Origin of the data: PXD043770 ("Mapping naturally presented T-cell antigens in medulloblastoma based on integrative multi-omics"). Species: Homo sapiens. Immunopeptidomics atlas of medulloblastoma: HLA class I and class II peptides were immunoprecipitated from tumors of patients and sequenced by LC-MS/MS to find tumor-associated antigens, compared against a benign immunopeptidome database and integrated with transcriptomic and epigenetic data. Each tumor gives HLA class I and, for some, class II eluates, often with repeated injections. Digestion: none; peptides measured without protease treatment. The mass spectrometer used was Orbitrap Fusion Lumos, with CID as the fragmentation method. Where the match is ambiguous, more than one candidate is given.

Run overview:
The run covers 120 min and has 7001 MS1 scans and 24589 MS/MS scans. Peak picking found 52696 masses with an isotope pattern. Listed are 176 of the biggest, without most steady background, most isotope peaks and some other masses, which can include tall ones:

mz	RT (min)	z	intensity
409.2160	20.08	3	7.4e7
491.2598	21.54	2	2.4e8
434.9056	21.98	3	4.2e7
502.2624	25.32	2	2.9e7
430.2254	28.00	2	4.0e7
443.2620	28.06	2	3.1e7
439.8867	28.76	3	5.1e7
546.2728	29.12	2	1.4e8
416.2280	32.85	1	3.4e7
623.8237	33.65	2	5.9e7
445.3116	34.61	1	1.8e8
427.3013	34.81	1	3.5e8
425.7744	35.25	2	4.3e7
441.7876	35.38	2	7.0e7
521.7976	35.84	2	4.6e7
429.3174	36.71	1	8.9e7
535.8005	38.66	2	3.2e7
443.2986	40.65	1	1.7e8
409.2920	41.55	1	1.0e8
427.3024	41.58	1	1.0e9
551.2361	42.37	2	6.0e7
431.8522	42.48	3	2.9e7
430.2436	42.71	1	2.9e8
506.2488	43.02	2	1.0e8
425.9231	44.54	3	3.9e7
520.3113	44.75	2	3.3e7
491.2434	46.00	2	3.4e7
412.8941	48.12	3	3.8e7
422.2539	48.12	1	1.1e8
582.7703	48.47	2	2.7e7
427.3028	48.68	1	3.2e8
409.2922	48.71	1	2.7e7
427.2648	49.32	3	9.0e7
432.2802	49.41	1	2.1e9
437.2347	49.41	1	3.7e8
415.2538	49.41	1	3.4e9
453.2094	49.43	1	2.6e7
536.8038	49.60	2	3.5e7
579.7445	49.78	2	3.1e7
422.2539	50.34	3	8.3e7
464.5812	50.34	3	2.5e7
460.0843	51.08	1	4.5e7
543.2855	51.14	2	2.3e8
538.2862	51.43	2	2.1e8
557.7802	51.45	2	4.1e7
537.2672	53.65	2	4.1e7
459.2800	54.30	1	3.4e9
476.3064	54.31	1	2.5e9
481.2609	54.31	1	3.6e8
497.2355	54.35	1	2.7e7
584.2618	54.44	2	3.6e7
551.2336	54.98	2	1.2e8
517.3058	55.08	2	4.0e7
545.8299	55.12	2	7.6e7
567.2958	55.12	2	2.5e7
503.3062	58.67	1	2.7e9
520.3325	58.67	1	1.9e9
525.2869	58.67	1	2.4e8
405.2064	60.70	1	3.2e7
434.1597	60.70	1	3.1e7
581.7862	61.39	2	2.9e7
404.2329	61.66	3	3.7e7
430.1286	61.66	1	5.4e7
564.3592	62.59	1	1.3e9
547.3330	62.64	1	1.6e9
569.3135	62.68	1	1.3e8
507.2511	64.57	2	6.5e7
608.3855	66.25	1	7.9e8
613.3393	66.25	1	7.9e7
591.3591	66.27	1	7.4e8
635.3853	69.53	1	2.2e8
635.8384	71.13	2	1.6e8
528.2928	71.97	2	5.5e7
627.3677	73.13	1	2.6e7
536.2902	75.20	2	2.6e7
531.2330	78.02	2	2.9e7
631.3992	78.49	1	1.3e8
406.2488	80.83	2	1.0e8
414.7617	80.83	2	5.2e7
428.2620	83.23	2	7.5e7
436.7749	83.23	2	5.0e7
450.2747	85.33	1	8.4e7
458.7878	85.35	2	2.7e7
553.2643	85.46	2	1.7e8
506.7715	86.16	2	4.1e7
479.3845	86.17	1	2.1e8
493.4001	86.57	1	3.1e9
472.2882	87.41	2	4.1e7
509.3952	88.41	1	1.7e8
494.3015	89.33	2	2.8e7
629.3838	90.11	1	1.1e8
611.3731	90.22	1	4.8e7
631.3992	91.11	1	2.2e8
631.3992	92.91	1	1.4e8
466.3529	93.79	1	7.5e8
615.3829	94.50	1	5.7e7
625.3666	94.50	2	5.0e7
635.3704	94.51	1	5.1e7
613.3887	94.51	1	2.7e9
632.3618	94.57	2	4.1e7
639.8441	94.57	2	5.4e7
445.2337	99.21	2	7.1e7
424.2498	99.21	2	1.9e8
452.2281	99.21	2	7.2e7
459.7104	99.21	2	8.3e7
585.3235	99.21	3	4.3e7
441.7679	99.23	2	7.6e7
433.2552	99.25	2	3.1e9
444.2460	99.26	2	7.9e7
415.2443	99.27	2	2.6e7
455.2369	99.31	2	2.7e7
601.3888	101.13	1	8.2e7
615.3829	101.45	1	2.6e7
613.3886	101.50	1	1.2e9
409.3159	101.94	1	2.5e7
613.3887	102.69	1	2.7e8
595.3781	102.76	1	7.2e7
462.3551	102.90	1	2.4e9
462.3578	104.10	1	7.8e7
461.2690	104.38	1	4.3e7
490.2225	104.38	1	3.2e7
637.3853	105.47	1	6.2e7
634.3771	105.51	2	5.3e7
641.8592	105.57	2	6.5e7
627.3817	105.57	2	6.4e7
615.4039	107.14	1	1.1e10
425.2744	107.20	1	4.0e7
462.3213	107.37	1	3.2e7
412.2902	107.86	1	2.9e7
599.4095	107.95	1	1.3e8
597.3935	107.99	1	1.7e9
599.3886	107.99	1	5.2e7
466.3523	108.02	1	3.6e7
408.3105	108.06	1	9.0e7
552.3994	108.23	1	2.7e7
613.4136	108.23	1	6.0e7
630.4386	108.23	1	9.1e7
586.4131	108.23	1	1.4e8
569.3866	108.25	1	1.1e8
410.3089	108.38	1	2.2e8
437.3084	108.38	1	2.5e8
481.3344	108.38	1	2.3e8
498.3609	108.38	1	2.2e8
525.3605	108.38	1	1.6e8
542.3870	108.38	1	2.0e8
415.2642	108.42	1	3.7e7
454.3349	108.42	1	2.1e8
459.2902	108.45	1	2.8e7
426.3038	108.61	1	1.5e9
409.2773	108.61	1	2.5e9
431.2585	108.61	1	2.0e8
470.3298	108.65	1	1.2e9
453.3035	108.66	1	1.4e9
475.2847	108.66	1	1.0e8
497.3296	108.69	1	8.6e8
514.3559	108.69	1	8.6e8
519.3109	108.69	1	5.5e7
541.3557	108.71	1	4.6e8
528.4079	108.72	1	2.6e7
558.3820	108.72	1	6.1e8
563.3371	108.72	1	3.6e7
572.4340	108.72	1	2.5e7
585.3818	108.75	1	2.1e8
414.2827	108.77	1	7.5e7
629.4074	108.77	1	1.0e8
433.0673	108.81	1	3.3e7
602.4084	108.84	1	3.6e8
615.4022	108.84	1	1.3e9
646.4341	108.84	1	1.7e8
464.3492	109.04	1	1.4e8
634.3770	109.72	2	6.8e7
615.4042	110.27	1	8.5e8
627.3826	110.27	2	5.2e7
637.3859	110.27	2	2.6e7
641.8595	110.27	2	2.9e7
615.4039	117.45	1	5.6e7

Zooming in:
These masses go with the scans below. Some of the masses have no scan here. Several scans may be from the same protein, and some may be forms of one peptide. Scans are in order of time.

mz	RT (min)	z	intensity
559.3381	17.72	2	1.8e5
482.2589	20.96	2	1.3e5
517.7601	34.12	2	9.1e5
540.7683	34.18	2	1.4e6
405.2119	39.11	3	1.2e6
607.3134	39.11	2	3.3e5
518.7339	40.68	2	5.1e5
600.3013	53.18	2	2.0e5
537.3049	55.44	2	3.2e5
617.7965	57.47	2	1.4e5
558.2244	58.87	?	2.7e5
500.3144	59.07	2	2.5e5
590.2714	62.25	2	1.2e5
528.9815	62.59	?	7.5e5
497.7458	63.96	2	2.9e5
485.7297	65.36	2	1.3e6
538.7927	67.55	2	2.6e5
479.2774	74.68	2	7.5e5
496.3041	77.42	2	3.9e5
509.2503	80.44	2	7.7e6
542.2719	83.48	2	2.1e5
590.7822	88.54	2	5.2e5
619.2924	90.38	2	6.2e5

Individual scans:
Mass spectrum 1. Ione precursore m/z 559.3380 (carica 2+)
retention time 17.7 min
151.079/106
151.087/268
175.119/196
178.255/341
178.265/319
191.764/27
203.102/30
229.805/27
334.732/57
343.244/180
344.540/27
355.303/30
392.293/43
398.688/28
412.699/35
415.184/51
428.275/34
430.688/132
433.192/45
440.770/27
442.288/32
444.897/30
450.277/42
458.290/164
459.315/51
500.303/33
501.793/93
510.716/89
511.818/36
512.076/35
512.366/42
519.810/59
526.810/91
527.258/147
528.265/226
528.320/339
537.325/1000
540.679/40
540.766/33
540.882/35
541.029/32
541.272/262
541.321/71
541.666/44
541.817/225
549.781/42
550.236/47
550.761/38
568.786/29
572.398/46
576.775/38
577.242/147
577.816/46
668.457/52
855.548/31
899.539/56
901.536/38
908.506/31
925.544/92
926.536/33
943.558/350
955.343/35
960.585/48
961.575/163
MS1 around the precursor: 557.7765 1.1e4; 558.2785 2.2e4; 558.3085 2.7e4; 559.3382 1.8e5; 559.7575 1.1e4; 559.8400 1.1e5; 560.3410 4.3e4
Ion assignments:
ion	m/z
y1	175.119
y3	459.315
y4	572.398
y5²⁺	343.244
y7²⁺	458.290
b2	203.102
b4	433.192
b8	943.558
y3-NH3	442.288
y5-NH3	668.457
y5-NH3²⁺	334.732
y8-NH3²⁺	500.303
b4-H2O	415.184
b5-H2O	528.265
b8-H2O	925.544
b8-NH3	926.536
Best match: TTTEIIKRR, 99%

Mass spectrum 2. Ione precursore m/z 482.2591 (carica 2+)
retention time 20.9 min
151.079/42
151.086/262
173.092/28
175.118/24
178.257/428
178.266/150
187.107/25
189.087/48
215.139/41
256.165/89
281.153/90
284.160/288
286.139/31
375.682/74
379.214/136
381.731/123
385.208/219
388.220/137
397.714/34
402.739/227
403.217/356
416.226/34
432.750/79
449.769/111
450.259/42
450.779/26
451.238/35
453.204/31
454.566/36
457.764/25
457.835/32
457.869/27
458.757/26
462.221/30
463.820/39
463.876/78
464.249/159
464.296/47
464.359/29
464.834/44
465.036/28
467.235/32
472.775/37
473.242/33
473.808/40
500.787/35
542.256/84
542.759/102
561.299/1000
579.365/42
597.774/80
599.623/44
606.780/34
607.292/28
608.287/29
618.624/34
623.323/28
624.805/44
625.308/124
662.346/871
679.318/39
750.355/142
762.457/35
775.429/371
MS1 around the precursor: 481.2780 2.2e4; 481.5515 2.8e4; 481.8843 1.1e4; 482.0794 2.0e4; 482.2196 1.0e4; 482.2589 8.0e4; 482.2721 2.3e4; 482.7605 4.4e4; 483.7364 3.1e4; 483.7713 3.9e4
Ion assignments:
ion	m/z
y1	175.118
y4	464.249
y5	561.299
y5²⁺	281.153
y6	662.346
y7	775.429
y7²⁺	388.220
b2	189.087
b4	403.217
y7-H2O²⁺	379.214
b3-H2O	284.160
b4-H2O	385.208
int TI	215.139
int PTS	286.139
Best match: STITPTSTR, 99%

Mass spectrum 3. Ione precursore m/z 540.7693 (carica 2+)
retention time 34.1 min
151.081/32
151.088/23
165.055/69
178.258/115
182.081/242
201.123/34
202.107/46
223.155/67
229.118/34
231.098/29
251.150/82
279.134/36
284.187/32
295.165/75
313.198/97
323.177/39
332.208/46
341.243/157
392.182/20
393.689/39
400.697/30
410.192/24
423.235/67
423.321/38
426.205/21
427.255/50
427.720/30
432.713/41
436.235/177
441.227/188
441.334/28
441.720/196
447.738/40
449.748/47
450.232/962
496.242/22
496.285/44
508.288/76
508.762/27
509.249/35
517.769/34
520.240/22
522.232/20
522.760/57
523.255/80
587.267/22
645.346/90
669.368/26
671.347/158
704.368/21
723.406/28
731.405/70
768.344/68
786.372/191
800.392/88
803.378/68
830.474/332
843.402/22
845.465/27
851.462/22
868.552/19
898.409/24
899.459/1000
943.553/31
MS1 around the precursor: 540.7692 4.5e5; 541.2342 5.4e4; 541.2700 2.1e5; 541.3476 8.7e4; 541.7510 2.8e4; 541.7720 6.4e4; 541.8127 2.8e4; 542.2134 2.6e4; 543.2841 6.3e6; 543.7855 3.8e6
Ion assignments:
ion	m/z
y1	182.081
y2	295.165
y3	410.192
y6	768.344
b3	313.198
b6	671.347
b7	786.372
b7²⁺	393.689
b8	899.459
b8²⁺	450.232
y3-H2O	392.182
y4-H2O	520.240
b8-H2O²⁺	441.227
b8-NH3²⁺	441.720
int DL-CO	201.123
int DL	229.118
int TE	231.098
Best match: GVRTEQDLY, 99%

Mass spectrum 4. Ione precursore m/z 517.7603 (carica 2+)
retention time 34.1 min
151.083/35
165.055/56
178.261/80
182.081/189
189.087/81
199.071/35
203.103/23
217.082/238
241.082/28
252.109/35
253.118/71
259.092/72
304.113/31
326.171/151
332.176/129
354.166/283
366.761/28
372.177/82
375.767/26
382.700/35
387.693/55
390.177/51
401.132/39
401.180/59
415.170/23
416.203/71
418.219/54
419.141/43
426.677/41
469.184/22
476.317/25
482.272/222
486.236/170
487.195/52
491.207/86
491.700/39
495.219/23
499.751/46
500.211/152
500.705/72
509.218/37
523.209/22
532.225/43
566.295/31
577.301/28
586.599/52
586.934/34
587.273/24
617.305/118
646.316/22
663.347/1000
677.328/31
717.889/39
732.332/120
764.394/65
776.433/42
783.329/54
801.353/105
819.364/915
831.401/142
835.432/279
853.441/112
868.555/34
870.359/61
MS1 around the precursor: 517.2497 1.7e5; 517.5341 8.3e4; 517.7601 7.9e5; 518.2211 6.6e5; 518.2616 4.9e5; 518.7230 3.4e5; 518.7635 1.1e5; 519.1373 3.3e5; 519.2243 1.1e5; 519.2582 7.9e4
Ion assignments:
ion	m/z
y1	182.081
y2	253.118
y5	566.295
y6	663.347
y6²⁺	332.176
y7	776.433
b2	259.092
b3	372.177
b8	853.441
y6-NH3	646.316
b2-H2O	241.082
b3-H2O	354.166
b7-H2O	764.394
b7-H2O²⁺	382.700
b8-H2O	835.432
b8-H2O²⁺	418.219
int PKNAA	482.272
Best match: EEIPKNAAY, 99%
Likely co-fragmented peptide: SESDLNHSF (2+), giving b2 217.082, b3 304.113, y3 390.177, b4 419.141, b5 532.225, y5 617.305, y6 732.332, b7 783.329, y7 819.364, b8 870.359

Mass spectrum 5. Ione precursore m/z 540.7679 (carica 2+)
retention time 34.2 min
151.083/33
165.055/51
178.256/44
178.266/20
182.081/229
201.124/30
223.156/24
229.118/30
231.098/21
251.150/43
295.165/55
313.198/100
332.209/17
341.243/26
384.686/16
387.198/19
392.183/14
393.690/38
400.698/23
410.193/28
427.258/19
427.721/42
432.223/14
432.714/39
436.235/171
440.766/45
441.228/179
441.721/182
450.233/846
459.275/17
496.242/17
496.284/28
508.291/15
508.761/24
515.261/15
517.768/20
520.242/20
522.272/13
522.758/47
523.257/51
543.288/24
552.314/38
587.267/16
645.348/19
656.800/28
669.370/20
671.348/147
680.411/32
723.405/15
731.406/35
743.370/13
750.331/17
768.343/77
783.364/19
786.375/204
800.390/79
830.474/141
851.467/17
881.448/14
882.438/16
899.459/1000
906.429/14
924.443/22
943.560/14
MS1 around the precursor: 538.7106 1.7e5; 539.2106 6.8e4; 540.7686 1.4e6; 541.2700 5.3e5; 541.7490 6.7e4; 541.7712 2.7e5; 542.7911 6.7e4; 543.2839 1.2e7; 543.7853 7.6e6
Same precursor as scan 3 and at about the same time. Shared peaks include scan 3's b7, b7²⁺, b8, b8²⁺, y1, y2, y3 and y6.
Ion assignments:
ion	m/z
y1	182.081
y2	295.165
y3	410.193
y6	768.343
y7	924.443
b3	313.198
b5	543.288
b6	671.348
b7	786.375
b7²⁺	393.690
b8	899.459
b8²⁺	450.233
y3-H2O	392.183
y4-H2O	520.242
y6-H2O	750.331
y7-H2O	906.429
b7-H2O²⁺	384.686
b8-H2O	881.448
b8-NH3	882.438
b8-H2O²⁺	441.228
b8-NH3²⁺	441.721
int DL-CO	201.124
int DL	229.118
int TE	231.098
int RTE	387.198
int RTEQ	515.261
Best match: GVRTEQDLY, 99%

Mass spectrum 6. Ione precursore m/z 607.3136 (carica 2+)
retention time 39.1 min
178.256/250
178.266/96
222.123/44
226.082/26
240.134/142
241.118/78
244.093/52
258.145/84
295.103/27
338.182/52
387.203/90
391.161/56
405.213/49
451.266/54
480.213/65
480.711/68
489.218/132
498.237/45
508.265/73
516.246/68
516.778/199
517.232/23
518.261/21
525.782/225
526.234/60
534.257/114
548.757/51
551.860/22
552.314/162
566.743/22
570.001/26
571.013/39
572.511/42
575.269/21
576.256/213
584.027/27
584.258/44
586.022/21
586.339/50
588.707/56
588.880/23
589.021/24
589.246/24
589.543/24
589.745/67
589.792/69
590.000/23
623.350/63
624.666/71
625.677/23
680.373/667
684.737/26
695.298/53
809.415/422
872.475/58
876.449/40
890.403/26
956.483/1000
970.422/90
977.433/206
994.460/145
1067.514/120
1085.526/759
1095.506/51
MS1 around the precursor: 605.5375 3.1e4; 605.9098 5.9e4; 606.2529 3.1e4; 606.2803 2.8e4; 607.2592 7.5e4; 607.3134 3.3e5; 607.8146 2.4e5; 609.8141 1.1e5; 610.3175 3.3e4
Ion assignments:
ion	m/z
y2	338.182
y3	451.266
y4	552.314
y5	623.350
y6	680.373
y7	809.415
y8	956.483
y9	1085.526
b2	258.145
b3	405.213
b4	534.257
b8	876.449
b9²⁺	516.778
y9-H2O	1067.514
b2-H2O	240.134
b2-NH3	241.118
b3-H2O	387.203
b4-H2O	516.246
b4-NH3	517.232
b9-NH3²⁺	508.265
Best match: KEFEGATLRY, 99%

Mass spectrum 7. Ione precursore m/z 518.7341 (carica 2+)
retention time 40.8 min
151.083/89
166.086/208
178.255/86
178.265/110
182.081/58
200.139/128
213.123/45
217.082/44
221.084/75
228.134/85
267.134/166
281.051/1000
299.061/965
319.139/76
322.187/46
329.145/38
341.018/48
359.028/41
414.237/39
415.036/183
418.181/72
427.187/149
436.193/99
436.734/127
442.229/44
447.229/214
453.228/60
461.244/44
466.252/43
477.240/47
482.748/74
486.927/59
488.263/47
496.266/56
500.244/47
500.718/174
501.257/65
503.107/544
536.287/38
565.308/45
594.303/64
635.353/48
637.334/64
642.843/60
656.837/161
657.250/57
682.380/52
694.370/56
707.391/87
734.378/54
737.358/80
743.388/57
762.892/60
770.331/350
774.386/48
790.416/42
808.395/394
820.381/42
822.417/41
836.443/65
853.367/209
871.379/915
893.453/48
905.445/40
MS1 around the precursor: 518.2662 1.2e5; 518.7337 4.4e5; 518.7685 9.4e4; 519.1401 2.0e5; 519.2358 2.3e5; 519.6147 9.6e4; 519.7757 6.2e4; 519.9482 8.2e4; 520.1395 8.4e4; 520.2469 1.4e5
Ion assignments:
ion	m/z
y1	166.086
y2	267.134
y7	820.381
b2	217.082
b6	657.250
b7	770.331
b8	871.379
b8²⁺	436.193
b8-H2O	853.367
b8-H2O²⁺	427.187
Best match: SESHTDLTF, 99%

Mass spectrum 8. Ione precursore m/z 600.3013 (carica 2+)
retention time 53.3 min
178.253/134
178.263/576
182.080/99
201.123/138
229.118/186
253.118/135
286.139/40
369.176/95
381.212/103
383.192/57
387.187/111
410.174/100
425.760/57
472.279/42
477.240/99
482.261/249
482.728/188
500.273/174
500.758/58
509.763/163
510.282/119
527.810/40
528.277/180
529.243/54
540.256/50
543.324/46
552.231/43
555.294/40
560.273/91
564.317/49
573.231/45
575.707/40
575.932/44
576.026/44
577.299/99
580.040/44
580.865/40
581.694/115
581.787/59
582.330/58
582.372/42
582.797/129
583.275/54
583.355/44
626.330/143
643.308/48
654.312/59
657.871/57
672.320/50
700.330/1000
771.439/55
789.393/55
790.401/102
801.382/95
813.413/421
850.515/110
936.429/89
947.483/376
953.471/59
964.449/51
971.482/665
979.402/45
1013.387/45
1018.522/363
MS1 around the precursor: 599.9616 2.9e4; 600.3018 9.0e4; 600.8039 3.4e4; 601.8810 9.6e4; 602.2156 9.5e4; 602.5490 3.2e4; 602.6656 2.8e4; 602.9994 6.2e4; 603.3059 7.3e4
Ion assignments:
ion	m/z
y1	182.080
y2	253.118
y3	381.212
y4	528.277
y5	643.308
y6	700.330
y7	813.413
y9	971.482
b2	229.118
b3	286.139
b4	387.187
b5	500.273
b7	672.320
b9	947.483
b10	1018.522
b10²⁺	509.763
y9-H2O	953.471
y9-H2O²⁺	477.240
b4-H2O	369.176
b5-H2O	482.261
b7-H2O	654.312
b8-H2O	801.382
b10-H2O²⁺	500.758
a2	201.123
a5	472.279
Best match: VEGTIGDFKAY, 99%

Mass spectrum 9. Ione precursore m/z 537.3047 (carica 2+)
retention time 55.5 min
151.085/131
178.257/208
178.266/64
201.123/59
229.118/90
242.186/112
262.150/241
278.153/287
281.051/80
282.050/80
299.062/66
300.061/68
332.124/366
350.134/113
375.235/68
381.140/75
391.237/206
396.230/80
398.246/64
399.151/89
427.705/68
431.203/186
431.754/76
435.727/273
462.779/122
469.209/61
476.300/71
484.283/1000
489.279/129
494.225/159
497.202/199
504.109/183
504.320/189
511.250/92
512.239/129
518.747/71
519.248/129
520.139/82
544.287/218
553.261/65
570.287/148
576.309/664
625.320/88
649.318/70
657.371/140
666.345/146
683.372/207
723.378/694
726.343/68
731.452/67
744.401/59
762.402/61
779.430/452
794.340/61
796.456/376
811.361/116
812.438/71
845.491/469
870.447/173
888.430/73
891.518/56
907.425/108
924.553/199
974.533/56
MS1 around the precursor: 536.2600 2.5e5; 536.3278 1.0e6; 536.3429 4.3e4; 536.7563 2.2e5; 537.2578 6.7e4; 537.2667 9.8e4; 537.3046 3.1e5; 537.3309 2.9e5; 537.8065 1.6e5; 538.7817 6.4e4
Ion assignments:
ion	m/z
y2	278.153
y3	391.237
y4	504.320
y6	731.452
y7	845.491
y8	974.533
b2	229.118
b5	570.287
b6	683.372
b7	796.456
b8	924.553
b8²⁺	462.779
b5-NH3	553.261
b6-NH3	666.345
b7-NH3	779.430
a2	201.123
Best match: VENNLILKM, 99%
Likely co-fragmented peptide: DSFFSNISR (2+), giving y2 262.150, b3 350.134, y3 375.235, y4 489.279, b4 497.202, y5 576.309, y6 723.378, b7 811.361, y7 870.447

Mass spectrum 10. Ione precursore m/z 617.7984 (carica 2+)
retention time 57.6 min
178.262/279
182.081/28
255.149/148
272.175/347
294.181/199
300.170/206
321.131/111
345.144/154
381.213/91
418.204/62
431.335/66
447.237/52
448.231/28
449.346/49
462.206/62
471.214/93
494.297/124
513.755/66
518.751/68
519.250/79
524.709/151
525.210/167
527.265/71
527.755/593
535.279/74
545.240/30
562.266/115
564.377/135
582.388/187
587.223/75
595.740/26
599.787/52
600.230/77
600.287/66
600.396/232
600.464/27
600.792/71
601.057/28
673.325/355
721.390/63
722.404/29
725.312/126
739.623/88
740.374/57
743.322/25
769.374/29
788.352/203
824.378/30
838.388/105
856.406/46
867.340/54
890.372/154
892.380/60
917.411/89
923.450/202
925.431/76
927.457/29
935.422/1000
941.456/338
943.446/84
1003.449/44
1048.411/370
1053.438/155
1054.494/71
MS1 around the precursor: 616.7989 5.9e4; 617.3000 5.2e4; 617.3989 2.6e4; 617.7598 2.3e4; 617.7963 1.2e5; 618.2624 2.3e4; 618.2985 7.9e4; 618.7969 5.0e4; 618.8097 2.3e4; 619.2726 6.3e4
Ion assignments:
ion	m/z
y4	418.204
y5	519.250
y7	673.325
y8	788.352
y9	935.422
b2	300.170
b3	447.237
b4	562.266
b9	1003.449
y9-H2O	917.411
a2	272.175
Best match: WIFDGPTGEGR, 99%

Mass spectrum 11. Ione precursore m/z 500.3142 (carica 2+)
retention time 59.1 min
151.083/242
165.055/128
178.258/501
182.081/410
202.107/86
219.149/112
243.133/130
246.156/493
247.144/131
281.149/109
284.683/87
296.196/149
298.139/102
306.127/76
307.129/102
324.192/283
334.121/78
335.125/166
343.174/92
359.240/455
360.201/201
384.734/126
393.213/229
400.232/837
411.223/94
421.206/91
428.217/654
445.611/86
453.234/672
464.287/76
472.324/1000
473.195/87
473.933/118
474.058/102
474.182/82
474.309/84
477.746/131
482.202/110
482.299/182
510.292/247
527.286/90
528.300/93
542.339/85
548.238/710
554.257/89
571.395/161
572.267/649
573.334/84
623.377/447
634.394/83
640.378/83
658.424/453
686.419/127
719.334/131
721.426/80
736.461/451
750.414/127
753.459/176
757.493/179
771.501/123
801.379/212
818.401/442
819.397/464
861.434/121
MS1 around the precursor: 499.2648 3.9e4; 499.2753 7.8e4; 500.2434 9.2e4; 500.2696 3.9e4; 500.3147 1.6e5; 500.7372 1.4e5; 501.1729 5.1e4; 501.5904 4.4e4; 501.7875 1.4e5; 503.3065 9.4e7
Ion assignments:
ion	m/z
y2	246.156
y3	359.240
y4	472.324
y5	571.395
y6	658.424
y7	757.493
b2	243.133
b5	528.300
b3-H2O	324.192
b4-H2O	411.223
b5-H2O	510.292
b6-H2O	623.377
b7-H2O	736.461
Best match: ELVSVLIAR, 99%

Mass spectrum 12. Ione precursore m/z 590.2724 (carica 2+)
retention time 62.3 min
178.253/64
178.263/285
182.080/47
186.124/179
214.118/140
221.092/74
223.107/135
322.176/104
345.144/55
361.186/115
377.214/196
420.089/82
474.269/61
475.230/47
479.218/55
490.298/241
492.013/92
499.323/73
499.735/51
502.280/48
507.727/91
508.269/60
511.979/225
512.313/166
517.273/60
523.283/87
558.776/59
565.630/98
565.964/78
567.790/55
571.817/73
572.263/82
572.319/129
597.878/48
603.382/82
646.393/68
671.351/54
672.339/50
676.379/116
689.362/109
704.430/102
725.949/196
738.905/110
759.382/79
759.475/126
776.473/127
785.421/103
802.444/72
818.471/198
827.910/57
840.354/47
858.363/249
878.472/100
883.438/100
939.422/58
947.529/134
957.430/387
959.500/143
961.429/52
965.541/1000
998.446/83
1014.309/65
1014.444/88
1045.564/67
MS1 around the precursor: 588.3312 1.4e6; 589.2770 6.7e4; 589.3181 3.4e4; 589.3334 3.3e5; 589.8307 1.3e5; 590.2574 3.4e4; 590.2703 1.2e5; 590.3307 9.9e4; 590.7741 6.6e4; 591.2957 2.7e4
Ion assignments:
ion	m/z
y1	182.080
y7	961.429
b7	883.438
b8²⁺	499.735
Best match: AFKEM[Oxidation]FLDY, 70%; something else, 30%
Likely co-fragmented peptide: NVFNTILTTR (2+), giving b2 214.118, b3 361.186, y3 377.214, b4 475.230, y4 490.298, y5 603.382, b6 689.362, y6 704.430, b7 802.444, y7 818.471, y8 965.541

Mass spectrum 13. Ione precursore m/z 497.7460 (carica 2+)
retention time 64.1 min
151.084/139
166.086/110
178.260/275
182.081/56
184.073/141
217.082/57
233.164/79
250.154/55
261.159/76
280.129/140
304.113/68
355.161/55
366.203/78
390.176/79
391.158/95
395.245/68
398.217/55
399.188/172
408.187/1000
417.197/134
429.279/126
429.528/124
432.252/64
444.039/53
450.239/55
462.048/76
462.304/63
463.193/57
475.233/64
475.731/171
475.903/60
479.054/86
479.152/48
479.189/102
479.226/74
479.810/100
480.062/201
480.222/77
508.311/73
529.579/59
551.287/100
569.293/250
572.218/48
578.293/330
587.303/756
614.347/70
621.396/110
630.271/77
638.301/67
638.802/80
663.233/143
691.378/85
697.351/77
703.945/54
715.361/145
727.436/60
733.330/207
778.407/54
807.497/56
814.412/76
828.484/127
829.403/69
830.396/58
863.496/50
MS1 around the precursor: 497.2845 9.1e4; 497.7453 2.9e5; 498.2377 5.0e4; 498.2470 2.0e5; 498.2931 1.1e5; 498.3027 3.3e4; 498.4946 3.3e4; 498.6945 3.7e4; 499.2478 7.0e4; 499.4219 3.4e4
Ion assignments:
ion	m/z
y1	166.086
y2	280.129
y3	408.187
y5	578.293
y6	691.378
y7	778.407
b2	217.082
b3	304.113
b4	417.197
b6	587.303
b7	715.361
b8	829.403
y3-H2O	390.176
y3-NH3	391.158
b4-H2O	399.188
b6-H2O	569.293
b7-H2O	697.351
Best match: SESIGLQNF, 99%
Likely co-fragmented peptide: GESVLKLTF (2+), giving y4 508.311, b6 614.347, y5 621.396, b7 727.436, y7 807.497, b8 828.484

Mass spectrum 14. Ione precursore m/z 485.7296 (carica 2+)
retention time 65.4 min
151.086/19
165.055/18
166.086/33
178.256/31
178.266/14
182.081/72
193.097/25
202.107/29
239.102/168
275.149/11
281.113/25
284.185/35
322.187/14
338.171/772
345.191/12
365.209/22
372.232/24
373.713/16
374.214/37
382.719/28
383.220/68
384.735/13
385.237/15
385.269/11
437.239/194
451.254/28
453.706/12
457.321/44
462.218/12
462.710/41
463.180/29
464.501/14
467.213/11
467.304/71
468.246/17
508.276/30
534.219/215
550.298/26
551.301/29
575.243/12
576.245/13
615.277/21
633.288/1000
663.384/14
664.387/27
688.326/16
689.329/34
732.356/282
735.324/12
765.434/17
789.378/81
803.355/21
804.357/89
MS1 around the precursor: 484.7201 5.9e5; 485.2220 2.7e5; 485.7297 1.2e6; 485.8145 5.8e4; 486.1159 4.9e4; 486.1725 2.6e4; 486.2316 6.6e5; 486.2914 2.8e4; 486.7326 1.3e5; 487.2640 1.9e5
Ion assignments:
ion	m/z
y1	182.081
y2	239.102
y3	338.171
y4	437.239
y5	508.276
b4	463.180
b5	534.219
b6	633.288
b7	732.356
b8	789.378
b6-H2O	615.277
Best match: AEFDAVVGY, 99%

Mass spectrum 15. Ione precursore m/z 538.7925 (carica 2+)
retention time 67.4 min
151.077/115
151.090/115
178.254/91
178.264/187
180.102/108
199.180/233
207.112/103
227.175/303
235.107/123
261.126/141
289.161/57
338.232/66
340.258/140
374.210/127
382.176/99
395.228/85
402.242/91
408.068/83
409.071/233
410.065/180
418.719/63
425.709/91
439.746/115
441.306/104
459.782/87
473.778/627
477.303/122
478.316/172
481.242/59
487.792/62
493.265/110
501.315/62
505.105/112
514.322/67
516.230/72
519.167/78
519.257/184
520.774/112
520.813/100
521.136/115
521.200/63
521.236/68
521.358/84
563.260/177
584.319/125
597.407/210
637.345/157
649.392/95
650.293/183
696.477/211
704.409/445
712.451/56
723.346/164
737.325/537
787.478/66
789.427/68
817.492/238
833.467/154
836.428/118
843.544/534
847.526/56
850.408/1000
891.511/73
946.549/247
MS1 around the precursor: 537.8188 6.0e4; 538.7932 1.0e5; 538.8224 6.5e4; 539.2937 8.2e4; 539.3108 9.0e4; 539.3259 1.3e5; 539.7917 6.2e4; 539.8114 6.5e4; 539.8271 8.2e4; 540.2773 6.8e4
Ion assignments:
ion	m/z
y4	563.260
y5	650.293
y6	737.325
y7	850.408
y7²⁺	425.709
b2	227.175
b3	340.258
b5	514.322
a2	199.180
Best match: LLISSPFHY, 99%
Likely co-fragmented peptide: YAFVRPVIL (2+), giving b2 235.107, b3 382.176, y4 441.306, b4 481.242, y5 597.407, b5 637.345, y6 696.477, b7 833.467, y7 843.544, b8 946.549

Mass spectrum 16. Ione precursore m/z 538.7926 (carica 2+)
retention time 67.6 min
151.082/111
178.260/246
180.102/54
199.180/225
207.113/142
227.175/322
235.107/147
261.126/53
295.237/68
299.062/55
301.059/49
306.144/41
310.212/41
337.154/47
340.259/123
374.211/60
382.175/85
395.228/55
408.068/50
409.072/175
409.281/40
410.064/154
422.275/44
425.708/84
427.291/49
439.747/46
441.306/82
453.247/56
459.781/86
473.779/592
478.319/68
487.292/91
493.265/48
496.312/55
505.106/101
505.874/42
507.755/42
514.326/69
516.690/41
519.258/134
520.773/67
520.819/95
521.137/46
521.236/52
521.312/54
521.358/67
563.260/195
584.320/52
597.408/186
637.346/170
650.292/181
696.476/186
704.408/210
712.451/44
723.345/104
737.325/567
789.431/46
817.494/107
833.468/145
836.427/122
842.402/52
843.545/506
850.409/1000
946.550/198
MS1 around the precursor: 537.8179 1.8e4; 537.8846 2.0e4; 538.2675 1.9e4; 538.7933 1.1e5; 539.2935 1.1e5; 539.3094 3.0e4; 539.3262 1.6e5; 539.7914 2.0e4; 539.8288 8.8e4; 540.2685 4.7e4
The same precursor as scan 15 and at about the same time. Recurring here: scan 15's b2, b3, b5, y4, y5, y6, y7 and y7²⁺.
Ion assignments:
ion	m/z
y4	563.260
y5	650.292
y6	737.325
y7	850.409
y7²⁺	425.708
b2	227.175
b3	340.259
b4	427.291
b5	514.326
b4-H2O	409.281
b5-H2O	496.312
a2	199.180
Best match: LLISSPFHY, 99%
Likely co-fragmented peptide: YAFVRPVIL (2+), giving b2 235.107, b3 382.175, y4 441.306, y5 597.408, b5 637.346, y6 696.476, b7 833.468, y7 843.545, b8 946.550

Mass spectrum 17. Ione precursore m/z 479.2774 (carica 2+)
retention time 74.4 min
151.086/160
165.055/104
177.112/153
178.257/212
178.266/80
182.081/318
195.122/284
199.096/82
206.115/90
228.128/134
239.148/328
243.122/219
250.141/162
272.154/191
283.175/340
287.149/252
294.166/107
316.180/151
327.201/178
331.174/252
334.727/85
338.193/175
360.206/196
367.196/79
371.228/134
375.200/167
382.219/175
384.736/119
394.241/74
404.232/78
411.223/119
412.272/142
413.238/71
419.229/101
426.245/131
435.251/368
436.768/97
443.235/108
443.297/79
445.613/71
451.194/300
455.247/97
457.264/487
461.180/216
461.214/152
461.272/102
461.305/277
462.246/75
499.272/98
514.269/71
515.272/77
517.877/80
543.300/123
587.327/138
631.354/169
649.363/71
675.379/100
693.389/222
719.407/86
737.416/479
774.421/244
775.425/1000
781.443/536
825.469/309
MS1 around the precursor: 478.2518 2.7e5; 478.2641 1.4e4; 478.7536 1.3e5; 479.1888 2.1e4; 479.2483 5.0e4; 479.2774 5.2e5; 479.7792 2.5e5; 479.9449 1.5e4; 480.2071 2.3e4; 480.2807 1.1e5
Ion assignments: none
Best match: unassigned

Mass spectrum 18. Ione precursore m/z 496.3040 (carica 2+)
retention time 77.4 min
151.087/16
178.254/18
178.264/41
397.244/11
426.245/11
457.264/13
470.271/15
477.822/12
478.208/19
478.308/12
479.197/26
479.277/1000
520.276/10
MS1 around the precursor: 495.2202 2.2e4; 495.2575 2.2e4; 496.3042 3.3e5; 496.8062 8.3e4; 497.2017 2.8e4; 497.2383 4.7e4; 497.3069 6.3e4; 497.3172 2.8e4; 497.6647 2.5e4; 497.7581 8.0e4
Ion assignments: none
Best match: no confident match

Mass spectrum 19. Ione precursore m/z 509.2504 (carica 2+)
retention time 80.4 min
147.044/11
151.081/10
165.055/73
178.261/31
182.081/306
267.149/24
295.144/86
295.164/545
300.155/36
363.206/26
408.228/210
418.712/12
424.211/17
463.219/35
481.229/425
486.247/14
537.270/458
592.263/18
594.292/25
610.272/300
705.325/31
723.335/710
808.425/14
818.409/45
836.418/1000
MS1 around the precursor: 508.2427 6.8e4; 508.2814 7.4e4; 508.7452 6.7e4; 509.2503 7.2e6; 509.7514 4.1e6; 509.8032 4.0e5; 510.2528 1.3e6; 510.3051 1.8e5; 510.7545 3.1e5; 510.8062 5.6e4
Ion assignments:
ion	m/z
y1	182.081
y2	295.164
y3	424.211
y4	481.229
y5	610.272
b2	295.144
b3	408.228
b4	537.270
b5	594.292
b6	723.335
b7	836.418
y4-H2O	463.219
y5-H2O	592.263
b6-H2O	705.325
b7-H2O	818.409
a2	267.149
a7	808.425
int IEG	300.155
Best match: FFIEGELY, 99%

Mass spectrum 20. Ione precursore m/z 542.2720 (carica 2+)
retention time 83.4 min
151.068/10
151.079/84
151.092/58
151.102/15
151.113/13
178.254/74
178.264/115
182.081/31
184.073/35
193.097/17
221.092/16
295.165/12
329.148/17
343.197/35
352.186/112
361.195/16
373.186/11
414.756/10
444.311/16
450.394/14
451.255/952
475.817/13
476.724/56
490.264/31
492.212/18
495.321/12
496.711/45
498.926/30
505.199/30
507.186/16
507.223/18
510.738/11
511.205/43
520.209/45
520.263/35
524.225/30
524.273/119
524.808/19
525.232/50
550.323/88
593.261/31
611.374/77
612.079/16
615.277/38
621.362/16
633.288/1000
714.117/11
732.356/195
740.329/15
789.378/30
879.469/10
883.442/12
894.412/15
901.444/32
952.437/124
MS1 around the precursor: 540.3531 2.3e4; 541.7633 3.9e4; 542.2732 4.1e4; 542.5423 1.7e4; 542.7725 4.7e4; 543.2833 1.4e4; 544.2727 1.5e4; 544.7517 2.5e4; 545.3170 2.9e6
Compared with scan 14, the neutral mass is about 113.08 Da heavier. Recurring here: that scan's b6, b7 and b8. Shifted by that mass: that scan's y1 to 295.165 (y2 here), y2 to 352.186 (y3 here), y3 to 451.255 (y4 here), y4 to 550.323 (y5 here), y5 to 621.362 (y6 here).
Ion assignments:
ion	m/z
y2	295.165
y3	352.186
y4	451.255
y5	550.323
y6	621.362
b6	633.288
b7	732.356
b8	789.378
b9	952.437
b6-H2O	615.277
int GY-CO	193.097
int GY	221.092
Best match: AEFDAVVGYL, 99%

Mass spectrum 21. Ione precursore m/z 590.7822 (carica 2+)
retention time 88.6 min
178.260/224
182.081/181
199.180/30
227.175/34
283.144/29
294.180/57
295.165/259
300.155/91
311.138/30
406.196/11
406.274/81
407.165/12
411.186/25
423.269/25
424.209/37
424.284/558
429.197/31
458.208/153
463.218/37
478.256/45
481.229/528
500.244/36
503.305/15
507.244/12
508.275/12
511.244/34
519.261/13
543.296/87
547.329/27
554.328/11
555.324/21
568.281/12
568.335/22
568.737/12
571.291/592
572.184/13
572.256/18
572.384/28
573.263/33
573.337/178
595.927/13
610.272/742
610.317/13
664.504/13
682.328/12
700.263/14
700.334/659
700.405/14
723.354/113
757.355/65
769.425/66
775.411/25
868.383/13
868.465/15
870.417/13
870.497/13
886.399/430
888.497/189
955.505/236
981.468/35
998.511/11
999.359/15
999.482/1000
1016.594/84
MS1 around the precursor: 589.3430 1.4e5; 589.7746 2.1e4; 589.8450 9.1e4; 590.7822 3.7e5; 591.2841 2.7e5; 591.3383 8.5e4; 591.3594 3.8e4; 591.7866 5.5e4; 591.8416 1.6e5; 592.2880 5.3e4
Compared with scan 19, this peptide measures about 163.06 Da heavier. Recurring here: scan 19's y1, y2, y3, y4 and y5. Shifted by that mass: that scan's b2 to 458.208 (b3 here), b3 to 571.291 (b4 here), b4 to 700.334 (b5 here), b5 to 757.355 (b6 here), b6 to 886.399 (b7 here).
Ion assignments:
ion	m/z
y1	182.081
y2	295.165
y3	424.209
y4	481.229
y5	610.272
y6	723.354
y7	870.417
b2	311.138
b3	458.208
b4	571.291
b5	700.334
b6	757.355
b7	886.399
b8	999.482
y3-H2O	406.196
y4-H2O	463.218
b5-H2O	682.328
b7-H2O	868.383
b8-H2O	981.468
a2	283.144
a4	543.296
int IEG	300.155
int IEGE	429.197
Best match: YFFIEGELY, 99%

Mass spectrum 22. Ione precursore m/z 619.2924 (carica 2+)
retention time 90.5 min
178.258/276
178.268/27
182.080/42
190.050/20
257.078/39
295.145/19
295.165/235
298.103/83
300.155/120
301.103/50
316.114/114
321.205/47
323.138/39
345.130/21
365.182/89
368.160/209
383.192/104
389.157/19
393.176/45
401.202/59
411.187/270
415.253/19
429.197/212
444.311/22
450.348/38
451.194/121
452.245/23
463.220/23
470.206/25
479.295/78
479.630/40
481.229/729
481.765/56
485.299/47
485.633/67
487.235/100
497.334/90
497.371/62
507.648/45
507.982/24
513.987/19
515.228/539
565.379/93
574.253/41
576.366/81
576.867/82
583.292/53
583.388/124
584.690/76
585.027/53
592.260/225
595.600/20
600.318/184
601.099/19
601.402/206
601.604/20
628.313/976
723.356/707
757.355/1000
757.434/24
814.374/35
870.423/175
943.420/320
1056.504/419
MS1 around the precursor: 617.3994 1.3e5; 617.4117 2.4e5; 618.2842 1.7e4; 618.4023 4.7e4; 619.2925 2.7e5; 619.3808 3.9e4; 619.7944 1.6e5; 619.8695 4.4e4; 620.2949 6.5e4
Against scan 21, this peptide measures about 57.02 Da heavier. The peaks in common include that scan's y1, y2, y4, y6 and y7. Moved by the same mass: scan 21's b2 to 368.160 (b3 here), b3 to 515.228 (b4 here), b4 to 628.313 (b5 here), b5 to 757.355 (b6 here), b6 to 814.374 (b7 here).
Ion assignments:
ion	m/z
y1	182.080
y2	295.165
y4	481.229
y6	723.356
y7	870.423
b3	368.160
b4	515.228
b5	628.313
b6	757.355
b7	814.374
b8	943.420
b9	1056.504
y4-H2O	463.220
y5-H2O	592.260
a4	487.235
a5	600.318
int FF	295.145
int EGE-H2O	298.103
int IEG	300.155
int EGE	316.114
int IEGE	429.197
Best match: GYFFIEGELY, 99%

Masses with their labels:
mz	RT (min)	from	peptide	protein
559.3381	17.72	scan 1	TTTEIIKRR	BPTF
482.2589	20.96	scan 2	STITPTSTR	LRP1
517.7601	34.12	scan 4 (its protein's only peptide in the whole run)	EEIPKNAAY	NDUFA5 (rests on one peptide)
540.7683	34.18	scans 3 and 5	GVRTEQDLY	EBF3 (or a close relative)
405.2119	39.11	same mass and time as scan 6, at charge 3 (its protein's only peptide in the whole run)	KEFEGATLRY	APBB2 (rests on one peptide)
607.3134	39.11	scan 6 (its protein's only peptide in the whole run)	KEFEGATLRY	APBB2 (rests on one peptide)
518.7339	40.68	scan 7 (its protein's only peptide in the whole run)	SESHTDLTF	NKRF (rests on one peptide)
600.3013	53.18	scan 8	VEGTIGDFKAY	NOMO1 (or a close relative)
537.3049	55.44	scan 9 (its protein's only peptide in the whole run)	VENNLILKM	PDPK1 (rests on one peptide)
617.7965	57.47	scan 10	WIFDGPTGEGR	WDR36
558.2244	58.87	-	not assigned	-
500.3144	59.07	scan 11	ELVSVLIAR	ANKHD1
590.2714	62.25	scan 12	AFKEM[Oxidation]FLDY (uncertain)	ARL2BP, if the peptide is right
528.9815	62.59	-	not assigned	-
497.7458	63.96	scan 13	SESIGLQNF	COL6A1
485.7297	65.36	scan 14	AEFDAVVGY	ARL2BP
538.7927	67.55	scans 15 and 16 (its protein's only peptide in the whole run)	LLISSPFHY	CHST15 (rests on one peptide)
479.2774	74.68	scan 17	not assigned	-
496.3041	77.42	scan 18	not assigned	-
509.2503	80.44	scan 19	FFIEGELY	PDLIM3
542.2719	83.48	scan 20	AEFDAVVGYL	ARL2BP
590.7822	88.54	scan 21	YFFIEGELY	PDLIM3
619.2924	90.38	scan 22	GYFFIEGELY	PDLIM3

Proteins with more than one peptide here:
- Scans 14 and 20: 2 peptides of ADP-ribosylation factor-like protein 2-binding protein (ARL2BP, Q9Y2Y0). These scans cover residues 19-28 of its 163 residues. Scan 12 may belong here too.
- Scans 19, 21 and 22: 3 peptides of PDZ and LIM domain protein 3 (PDLIM3, Q53GG5). These scans cover residues 331-340 of its 364 residues.